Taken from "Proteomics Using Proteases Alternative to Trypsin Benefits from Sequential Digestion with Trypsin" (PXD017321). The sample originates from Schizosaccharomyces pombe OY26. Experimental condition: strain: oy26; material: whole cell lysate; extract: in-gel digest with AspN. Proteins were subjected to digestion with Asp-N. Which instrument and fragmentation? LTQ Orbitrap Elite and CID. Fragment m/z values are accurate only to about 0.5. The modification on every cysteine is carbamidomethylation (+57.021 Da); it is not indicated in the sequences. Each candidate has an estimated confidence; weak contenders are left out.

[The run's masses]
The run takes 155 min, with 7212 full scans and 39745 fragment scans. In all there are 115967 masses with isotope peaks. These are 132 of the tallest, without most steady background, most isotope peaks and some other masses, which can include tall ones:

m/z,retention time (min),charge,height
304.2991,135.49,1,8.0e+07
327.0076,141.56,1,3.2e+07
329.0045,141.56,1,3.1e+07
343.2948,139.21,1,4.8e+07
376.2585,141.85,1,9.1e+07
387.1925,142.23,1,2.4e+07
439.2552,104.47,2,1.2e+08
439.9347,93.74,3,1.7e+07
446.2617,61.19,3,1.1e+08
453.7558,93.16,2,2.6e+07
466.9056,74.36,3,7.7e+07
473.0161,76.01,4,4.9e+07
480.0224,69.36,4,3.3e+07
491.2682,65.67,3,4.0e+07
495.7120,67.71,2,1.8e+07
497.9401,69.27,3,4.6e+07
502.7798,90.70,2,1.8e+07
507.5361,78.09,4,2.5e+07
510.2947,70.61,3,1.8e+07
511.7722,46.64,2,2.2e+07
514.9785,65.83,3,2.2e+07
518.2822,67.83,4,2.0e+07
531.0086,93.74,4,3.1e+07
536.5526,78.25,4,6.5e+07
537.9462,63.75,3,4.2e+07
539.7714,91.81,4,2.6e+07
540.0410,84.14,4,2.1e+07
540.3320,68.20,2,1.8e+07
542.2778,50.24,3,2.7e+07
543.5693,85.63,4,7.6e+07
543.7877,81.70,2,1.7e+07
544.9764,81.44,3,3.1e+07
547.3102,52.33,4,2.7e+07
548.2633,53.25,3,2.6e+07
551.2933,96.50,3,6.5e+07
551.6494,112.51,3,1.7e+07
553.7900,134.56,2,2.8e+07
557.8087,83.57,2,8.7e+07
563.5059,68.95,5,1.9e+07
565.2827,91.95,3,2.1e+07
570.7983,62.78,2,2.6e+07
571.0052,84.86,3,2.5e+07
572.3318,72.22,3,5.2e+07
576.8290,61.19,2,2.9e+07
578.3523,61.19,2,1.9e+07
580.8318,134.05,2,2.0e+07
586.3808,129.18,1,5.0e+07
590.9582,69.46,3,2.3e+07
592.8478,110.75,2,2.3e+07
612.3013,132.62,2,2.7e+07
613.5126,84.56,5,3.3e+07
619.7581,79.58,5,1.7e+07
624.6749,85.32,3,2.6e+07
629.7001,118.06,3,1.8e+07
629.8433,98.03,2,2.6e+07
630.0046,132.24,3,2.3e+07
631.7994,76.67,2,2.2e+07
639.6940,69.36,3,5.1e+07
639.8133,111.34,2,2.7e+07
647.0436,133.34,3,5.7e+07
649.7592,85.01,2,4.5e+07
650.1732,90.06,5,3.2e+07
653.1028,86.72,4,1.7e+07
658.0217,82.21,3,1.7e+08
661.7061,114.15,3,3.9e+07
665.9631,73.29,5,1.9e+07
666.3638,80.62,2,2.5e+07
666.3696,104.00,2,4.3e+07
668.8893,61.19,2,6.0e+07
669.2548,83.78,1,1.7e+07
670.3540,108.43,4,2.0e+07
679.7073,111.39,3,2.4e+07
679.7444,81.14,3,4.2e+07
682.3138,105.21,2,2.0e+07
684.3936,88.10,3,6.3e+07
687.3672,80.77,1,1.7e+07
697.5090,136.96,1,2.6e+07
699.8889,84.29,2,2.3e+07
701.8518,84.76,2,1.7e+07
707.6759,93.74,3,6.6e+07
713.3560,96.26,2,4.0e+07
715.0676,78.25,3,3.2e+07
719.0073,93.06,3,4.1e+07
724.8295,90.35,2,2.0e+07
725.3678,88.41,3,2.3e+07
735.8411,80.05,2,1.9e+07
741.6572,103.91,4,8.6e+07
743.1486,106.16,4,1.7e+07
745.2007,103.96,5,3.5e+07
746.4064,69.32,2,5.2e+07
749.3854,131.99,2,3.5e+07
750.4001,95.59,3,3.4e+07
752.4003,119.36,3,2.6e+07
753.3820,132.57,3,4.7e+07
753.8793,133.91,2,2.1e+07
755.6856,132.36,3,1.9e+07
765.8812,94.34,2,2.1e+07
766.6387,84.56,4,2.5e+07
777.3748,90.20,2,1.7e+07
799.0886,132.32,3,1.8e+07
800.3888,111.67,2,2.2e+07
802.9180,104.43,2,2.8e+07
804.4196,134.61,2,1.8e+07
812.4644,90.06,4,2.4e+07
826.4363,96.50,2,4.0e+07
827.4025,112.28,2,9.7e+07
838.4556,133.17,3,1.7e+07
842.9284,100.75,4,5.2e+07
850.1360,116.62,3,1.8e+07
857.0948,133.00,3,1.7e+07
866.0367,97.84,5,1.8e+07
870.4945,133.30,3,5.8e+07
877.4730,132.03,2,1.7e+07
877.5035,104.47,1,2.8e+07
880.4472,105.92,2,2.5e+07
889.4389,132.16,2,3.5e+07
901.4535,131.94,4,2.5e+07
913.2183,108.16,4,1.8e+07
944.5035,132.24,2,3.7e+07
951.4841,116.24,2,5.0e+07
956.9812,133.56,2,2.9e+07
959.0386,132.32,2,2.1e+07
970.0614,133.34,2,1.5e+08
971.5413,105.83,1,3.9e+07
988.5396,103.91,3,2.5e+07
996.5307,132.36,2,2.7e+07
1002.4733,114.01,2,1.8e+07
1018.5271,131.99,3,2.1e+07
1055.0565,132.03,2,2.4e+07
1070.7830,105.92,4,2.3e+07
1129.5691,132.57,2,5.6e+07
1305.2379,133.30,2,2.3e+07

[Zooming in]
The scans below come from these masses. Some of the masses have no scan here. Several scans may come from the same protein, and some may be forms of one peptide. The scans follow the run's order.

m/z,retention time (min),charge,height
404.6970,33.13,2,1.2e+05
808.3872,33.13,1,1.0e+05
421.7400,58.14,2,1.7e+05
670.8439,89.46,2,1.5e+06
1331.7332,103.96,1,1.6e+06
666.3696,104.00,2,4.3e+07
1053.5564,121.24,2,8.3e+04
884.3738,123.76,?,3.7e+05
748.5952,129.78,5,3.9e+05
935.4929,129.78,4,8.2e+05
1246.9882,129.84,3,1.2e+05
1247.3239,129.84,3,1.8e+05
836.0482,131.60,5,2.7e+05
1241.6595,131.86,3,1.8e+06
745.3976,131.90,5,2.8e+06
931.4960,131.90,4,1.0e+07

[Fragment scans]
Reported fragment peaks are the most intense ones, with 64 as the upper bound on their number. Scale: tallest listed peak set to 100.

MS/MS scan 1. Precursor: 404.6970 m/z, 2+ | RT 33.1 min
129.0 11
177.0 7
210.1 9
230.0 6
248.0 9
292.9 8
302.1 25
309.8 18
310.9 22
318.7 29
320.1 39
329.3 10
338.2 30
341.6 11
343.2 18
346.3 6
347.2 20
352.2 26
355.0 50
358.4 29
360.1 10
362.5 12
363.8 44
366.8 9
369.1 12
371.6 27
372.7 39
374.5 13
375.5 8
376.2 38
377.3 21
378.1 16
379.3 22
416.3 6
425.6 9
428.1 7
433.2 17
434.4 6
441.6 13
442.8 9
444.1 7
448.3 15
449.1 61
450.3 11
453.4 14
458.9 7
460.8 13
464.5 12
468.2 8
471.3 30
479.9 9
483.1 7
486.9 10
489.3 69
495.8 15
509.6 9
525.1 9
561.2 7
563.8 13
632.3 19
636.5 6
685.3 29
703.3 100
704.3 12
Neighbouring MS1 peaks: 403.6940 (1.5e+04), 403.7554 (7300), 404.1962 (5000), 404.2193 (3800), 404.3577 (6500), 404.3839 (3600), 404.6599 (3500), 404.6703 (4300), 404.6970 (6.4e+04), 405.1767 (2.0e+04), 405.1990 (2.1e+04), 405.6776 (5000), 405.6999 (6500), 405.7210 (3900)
Assignments: 177.0: y2+ +AS; 376.2: y4+ +KA; 489.3: y5+ +L; 636.5: y6+ +M[+15.9949]; 318.7: y6++; 347.2: y7++ +G; 320.1: b3+ +DGM[+15.9949]; 433.2: b4+ +L; 561.2: b5+ +K; 632.3: b6+ +A; 703.3: b7+ +A; 230.0: y3-H2O+; 302.1: b3-H2O+; 685.3: b7-H2O+; 434.4: b4+ iso1; 704.3: b7+ iso1
Match: DGM[+15.9949]LKAAS [very strong]
From: NAD-dependent malic enzyme (mae2, P40375)

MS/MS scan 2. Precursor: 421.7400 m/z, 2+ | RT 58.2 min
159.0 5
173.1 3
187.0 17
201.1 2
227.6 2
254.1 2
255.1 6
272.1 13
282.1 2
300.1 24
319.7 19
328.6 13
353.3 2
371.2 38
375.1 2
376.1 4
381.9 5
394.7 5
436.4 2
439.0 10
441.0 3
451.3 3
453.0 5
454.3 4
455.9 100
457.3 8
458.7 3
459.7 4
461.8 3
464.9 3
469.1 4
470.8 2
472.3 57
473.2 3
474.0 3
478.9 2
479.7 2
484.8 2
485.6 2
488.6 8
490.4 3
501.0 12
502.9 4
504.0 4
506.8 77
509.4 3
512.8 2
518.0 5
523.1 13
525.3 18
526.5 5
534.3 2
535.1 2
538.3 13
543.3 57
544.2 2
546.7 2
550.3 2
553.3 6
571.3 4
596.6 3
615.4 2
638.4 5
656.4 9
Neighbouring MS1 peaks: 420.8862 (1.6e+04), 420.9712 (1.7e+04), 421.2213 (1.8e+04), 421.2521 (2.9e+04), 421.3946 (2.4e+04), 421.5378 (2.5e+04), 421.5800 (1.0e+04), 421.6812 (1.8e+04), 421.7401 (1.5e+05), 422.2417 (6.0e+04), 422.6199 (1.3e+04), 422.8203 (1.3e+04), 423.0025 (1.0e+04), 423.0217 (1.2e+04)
Assignments: 472.3: y4+; 543.3: y5+ +A; 656.4: y6+ +L; 328.6: y6++; 187.0: b2+ +DA; 300.1: b3+ +L; 571.3: b6+ +ATV; 255.1: y2-NH3+; 525.3: y5-H2O+; 638.4: y6-H2O+; 319.7: y6-H2O++; 282.1: b3-H2O+; 553.3: b6-H2O+; 159.0: a2+; 272.1: y2+ or a3+; 371.2: y3+ or b4+; 473.2: y4+ iso1; 544.2: y5+ iso1
Match: DALATVPR [very strong]
From: NAD-dependent malic enzyme (mae2, P40375)

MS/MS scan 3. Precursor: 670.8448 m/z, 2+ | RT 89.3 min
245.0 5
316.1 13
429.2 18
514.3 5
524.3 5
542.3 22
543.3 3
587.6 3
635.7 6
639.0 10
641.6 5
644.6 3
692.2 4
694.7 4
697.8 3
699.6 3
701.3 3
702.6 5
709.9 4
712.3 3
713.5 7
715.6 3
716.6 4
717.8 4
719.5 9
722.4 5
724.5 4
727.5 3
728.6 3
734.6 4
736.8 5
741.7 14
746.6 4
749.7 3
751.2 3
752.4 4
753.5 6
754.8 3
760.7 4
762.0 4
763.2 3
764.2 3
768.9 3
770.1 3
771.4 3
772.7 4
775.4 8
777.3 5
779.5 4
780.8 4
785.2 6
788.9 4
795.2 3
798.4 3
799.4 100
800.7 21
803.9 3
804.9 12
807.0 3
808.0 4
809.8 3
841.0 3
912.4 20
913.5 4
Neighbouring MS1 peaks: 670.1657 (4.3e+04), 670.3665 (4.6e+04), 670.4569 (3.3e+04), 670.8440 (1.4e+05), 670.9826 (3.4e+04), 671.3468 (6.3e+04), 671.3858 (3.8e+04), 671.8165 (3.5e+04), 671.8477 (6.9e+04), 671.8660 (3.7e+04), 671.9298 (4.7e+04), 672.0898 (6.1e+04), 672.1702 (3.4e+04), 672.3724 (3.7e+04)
Assignments: 799.4: y7+; 912.4: y8+ +L; 245.0: b2+ +DE; 316.1: b3+ +A; 429.2: b4+ +L; 542.3: b5+ +L; 524.3: b5-H2O+; 514.3: a5+; 543.3: b5+ iso1; 913.5: y8+ iso1
Match: DEALLPDLNNAR [very strong]
From: NAD-dependent malic enzyme (mae2, P40375)

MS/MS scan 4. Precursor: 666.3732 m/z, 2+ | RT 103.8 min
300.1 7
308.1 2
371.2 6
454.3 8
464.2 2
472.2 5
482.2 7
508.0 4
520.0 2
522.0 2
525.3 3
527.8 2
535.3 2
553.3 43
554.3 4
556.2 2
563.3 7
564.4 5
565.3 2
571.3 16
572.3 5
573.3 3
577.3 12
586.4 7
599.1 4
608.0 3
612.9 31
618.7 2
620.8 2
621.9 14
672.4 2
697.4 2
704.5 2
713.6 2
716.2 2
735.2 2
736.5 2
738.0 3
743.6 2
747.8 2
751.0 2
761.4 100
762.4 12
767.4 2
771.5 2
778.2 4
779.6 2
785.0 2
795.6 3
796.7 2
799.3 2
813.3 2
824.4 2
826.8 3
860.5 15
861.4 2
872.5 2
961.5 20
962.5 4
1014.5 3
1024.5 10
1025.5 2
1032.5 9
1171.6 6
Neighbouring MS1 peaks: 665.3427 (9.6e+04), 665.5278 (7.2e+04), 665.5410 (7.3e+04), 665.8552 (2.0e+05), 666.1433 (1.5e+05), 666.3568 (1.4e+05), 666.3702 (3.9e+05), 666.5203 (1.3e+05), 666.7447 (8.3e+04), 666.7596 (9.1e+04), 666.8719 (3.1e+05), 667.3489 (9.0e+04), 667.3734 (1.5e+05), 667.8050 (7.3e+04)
Against scan 2, this peptide measures about 489.27 Da heavier. The peaks in common include scan 2's b3+ and b6+. Moved by the same mass: that scan's y4+ to 961.5 (y9+ here), y5+ to 1032.5 (y10+ here).
Assignments: 308.1: y3+ +FAA; 761.4: y7+; 860.5: y8+ +V; 961.5: y9+ +T; 1032.5: y10+ +A; 300.1: b3+ +DAL; 371.2: b4+ +A; 472.2: b5+ +T; 571.3: b6+ +V; 824.4: b8+ +PR; 1024.5: b10+ +SL; 1171.6: b11+ +F; 621.9: b12++ +A; 1014.5: y10-H2O+; 454.3: b5-H2O+; 553.3: b6-H2O+; 577.3: b11-H2O++; 612.9: b12-H2O++; 554.3: b6-H2O+ iso1; 572.3: b6+ iso1; 762.4: y7+ iso1; 861.4: y8+ iso1; 962.5: y9+ iso1; 1025.5: b10+ iso1
Match: DALATVPRSLFAA [strong]
From: NAD-dependent malic enzyme (mae2, P40375)

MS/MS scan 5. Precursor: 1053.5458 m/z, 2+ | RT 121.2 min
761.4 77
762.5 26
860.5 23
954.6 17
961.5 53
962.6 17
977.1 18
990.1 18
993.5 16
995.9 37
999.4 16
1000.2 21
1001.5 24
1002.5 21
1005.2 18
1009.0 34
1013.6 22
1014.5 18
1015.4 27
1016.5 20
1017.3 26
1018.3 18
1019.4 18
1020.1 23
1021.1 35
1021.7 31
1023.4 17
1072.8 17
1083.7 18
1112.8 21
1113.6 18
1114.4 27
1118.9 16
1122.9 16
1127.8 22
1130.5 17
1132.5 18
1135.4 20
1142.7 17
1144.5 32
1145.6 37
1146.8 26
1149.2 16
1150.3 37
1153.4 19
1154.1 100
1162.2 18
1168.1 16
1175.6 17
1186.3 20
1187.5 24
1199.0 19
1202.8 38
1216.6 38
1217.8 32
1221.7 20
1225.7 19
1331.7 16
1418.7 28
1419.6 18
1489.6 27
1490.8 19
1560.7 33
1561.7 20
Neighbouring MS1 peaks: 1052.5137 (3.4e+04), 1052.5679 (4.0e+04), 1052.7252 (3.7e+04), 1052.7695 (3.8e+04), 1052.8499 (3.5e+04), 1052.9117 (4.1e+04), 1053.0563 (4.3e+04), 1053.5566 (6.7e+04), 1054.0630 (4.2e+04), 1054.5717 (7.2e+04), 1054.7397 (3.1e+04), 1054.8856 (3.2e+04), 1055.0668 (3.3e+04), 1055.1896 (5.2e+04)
Assignments: nothing assigned
Match: unidentified

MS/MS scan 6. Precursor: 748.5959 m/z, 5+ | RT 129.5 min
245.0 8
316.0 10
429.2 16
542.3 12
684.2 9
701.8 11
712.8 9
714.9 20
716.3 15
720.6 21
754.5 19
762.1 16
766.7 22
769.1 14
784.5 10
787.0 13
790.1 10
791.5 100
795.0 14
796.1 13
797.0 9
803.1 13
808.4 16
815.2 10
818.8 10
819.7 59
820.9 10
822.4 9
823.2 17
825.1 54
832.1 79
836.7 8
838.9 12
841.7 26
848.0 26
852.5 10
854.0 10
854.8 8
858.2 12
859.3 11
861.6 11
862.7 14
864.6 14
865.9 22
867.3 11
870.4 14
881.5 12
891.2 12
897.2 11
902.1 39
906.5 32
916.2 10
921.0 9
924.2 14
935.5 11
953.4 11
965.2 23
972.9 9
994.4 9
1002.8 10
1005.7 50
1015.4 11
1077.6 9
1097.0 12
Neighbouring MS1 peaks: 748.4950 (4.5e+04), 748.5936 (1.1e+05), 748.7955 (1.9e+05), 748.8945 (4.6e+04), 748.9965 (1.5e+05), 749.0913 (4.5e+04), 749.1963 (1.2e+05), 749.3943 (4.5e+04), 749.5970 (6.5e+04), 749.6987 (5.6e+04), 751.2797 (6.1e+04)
Against scan 3, this peptide measures about 2398.27 Da heavier. Recurring here: that scan's b2+, b3+, b4+ and b5+.
Assignments: 825.1: y8+; 245.0: b2+ +DE; 316.0: b3+ +A; 429.2: b4+ +L; 542.3: b5+ +L; 754.5: b7+ +PD; 867.3: b8+ +L; 1005.7: b27+++; 1077.6: b10-H2O+ or b29+++
Match: DEALLPDLNNAREISRHIVFAVLKQAVSEGM[+15.9949]STV [strong]
From: NAD-dependent malic enzyme (mae2, P40375)

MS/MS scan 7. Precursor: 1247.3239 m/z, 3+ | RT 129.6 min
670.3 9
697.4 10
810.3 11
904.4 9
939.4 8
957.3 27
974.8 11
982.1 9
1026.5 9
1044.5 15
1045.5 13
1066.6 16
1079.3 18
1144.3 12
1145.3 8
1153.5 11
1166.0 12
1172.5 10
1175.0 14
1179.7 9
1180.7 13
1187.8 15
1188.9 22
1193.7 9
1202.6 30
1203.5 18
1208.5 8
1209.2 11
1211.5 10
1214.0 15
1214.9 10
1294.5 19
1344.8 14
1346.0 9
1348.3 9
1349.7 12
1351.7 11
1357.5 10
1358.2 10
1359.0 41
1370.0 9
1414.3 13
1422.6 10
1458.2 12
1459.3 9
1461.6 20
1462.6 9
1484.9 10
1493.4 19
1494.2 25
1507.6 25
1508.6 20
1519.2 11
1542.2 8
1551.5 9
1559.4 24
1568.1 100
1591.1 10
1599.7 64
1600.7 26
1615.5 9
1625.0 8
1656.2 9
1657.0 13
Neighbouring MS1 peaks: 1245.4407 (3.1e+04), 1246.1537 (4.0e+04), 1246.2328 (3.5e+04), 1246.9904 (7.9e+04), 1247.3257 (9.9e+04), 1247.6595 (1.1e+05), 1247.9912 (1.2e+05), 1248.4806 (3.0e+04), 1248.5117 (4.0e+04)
Assignments: 1044.5: y19++; 1209.2: y22++ +EIS; 1493.4: y27++; 1599.7: y29++ +PD; 1656.2: y30++ +L; 1294.5: b23++; 1358.2: b24++ +K; 1422.6: b25++ +Q; 1507.6: b27++ +AV; 1615.5: b29++ +SE; 1079.3: b19++ or y20-H2O++
Match: DEALLPDLNNAREISRHIVFAVLKQAVSEGM[+15.9949]STV at M+1 [strong]
From: NAD-dependent malic enzyme (mae2, P40375)

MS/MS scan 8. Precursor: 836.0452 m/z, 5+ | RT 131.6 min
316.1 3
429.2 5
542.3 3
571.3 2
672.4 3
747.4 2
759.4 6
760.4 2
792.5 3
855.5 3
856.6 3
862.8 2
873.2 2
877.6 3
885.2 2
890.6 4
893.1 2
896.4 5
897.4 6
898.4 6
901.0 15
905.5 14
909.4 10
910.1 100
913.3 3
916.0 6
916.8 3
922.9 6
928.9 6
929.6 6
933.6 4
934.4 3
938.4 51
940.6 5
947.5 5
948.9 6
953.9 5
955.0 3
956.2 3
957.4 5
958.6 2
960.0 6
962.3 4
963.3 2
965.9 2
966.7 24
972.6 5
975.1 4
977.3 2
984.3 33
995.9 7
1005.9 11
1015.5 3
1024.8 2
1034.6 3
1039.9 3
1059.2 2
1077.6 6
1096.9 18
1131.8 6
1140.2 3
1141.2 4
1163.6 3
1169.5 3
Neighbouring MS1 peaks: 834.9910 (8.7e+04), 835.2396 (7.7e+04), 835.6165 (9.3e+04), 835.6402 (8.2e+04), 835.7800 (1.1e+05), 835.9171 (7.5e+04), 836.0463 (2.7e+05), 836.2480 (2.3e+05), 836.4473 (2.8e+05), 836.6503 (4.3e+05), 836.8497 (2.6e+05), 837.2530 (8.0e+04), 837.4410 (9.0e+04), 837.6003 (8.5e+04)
Relative to scan 3, this peptide measures about 2835.51 Da heavier. Shared peaks include that scan's b3+, b4+ and b5+.
Assignments: 571.3: y5+; 672.4: y6+ +T; 759.4: y7+ +S; 947.5: y9+ +GM; 1163.6: y11+ +SE; 909.4: y25+++; 316.1: b3+ +DEA; 429.2: b4+ +L; 542.3: b5+ +L; 966.7: b26-NH3+++ or b26-H2O+++; 760.4: y7+ iso1
Match: DEALLPDLNNAREISRHIVFAVLKQAVSEGMSTVDLPK [strong]
From: NAD-dependent malic enzyme (mae2, P40375)

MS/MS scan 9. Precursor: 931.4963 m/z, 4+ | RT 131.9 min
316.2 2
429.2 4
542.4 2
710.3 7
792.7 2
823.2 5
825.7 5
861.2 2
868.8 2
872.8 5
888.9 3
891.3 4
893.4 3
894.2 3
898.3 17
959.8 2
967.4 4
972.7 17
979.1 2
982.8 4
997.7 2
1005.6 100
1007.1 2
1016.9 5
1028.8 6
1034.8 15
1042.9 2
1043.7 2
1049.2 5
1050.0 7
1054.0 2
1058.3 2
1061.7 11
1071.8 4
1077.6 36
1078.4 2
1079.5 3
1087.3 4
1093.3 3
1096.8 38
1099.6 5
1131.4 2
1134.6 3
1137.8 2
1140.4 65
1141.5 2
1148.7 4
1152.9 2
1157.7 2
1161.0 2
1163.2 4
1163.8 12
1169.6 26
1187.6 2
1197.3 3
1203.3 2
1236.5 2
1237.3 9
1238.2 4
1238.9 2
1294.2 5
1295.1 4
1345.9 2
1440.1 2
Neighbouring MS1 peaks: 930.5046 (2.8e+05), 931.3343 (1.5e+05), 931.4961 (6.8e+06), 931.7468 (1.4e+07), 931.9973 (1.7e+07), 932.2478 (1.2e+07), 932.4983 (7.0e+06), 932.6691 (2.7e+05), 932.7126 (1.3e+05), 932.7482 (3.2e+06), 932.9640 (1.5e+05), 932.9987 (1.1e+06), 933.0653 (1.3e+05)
Compared with scan 6, this peptide measures about 15.99 Da lighter. Recurring here: scan 6's b3+, b4+ and b27+++.
Assignments: 710.3: y7+; 1061.7: y29+++; 316.2: b3+ +DEA; 429.2: b4+ +L; 1152.9: b20++; 1237.3: b22++ +AV; 1294.2: b23++ +L; 1005.6: b27+++; 1140.4: b31+++; 972.7: b26+++ or b17++; 1077.6: b29+++ or b10-H2O+
Match: DEALLPDLNNAREISRHIVFAVLKQAVSEGMSTV [strong]
From: NAD-dependent malic enzyme (mae2, P40375)

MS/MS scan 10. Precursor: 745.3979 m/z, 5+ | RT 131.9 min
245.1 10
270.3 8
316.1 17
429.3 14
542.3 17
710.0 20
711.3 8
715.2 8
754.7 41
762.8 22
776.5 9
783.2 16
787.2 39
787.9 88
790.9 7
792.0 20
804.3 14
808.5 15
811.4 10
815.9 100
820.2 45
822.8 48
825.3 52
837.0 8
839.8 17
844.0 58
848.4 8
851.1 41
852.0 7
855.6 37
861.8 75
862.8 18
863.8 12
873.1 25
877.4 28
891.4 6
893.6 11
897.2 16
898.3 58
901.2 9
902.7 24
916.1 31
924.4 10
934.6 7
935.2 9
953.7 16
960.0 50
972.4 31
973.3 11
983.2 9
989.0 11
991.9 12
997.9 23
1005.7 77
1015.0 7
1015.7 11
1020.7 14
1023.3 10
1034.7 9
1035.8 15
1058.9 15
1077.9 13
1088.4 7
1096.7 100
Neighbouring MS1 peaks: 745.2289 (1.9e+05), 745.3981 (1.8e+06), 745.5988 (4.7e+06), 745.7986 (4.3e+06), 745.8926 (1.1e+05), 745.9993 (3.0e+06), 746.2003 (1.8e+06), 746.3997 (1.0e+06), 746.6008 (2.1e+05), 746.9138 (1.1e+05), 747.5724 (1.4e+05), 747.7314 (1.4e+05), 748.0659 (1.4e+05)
Same neutral mass as scan 9, in a different charge state and at about the same time. Recurring here: that scan's b3+, b4+ and b27+++.
Assignments: 245.1: b2+ +DE; 316.1: b3+ +A; 429.3: b4+ +L; 542.3: b5+ +L; 783.2: b14++; 972.4: b26+++; 1005.7: b27+++ +V; 1096.7: b30+++ +SEG; 1020.7: b18-H2O++
Match: DEALLPDLNNAREISRHIVFAVLKQAVSEGMSTV [strong]
From: NAD-dependent malic enzyme (mae2, P40375)

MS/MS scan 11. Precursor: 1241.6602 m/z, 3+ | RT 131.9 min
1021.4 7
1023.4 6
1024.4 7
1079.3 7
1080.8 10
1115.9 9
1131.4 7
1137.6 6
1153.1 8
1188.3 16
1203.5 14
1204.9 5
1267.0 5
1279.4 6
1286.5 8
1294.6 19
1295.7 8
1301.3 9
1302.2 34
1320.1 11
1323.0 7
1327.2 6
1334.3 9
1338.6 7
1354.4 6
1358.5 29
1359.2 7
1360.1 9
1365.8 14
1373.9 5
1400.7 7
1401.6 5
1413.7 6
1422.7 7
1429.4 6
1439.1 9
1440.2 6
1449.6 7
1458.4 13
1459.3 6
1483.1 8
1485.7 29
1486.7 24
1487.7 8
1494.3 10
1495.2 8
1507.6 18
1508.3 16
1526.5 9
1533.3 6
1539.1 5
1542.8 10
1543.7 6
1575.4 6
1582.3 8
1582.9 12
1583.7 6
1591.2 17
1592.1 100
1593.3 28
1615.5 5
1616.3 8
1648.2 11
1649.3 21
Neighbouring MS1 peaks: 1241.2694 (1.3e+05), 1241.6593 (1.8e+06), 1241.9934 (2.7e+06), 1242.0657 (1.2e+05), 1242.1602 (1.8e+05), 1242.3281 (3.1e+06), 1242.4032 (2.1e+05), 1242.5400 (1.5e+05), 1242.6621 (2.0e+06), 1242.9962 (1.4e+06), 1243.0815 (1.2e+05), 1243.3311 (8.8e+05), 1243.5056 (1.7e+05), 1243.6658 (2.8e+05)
Assignments: 1279.4: y23++; 1485.7: y27++; 1542.8: y28++ +D; 1591.2: y29++ +P; 1648.2: y30++ +L; 1203.5: y33+++ +EAL; 1188.3: b21++; 1358.5: b24++ +VLK; 1507.6: b27++ +QAV; 1615.5: b29++ +SE; 1294.6: b23++ or a12+
Match: DEALLPDLNNAREISRHIVFAVLKQAVSEGMSTV [strong]
From: NAD-dependent malic enzyme (mae2, P40375)

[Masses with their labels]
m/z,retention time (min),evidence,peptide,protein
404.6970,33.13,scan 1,DGM[+15.9949]LKAAS,mae2
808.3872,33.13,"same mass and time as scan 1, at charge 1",DGM[+15.9949]LKAAS,mae2
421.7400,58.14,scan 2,DALATVPR,mae2
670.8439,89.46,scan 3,DEALLPDLNNAR,mae2
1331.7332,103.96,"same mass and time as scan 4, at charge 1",DALATVPRSLFAA,mae2
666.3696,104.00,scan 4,DALATVPRSLFAA,mae2
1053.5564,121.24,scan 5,unknown,-
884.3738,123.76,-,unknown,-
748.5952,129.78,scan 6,DEALLPDLNNAREISRHIVFAVLKQAVSEGM[+15.9949]STV,mae2
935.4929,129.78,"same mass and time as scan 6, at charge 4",DEALLPDLNNAREISRHIVFAVLKQAVSEGM[+15.9949]STV,mae2
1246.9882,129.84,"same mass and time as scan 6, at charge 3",DEALLPDLNNAREISRHIVFAVLKQAVSEGM[+15.9949]STV,mae2
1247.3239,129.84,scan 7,DEALLPDLNNAREISRHIVFAVLKQAVSEGM[+15.9949]STV at M+1,mae2
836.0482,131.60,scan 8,DEALLPDLNNAREISRHIVFAVLKQAVSEGMSTVDLPK,mae2
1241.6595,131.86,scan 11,DEALLPDLNNAREISRHIVFAVLKQAVSEGMSTV,mae2
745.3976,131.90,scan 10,DEALLPDLNNAREISRHIVFAVLKQAVSEGMSTV,mae2
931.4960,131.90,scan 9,DEALLPDLNNAREISRHIVFAVLKQAVSEGMSTV,mae2

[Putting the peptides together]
- Scans 1, 2, 3, 4, 6, 7, 8, 9, 10 and 11: 6 peptides of NAD-dependent malic enzyme (mae2, P40375). These scans cover residues 485-543 of its 565 residues.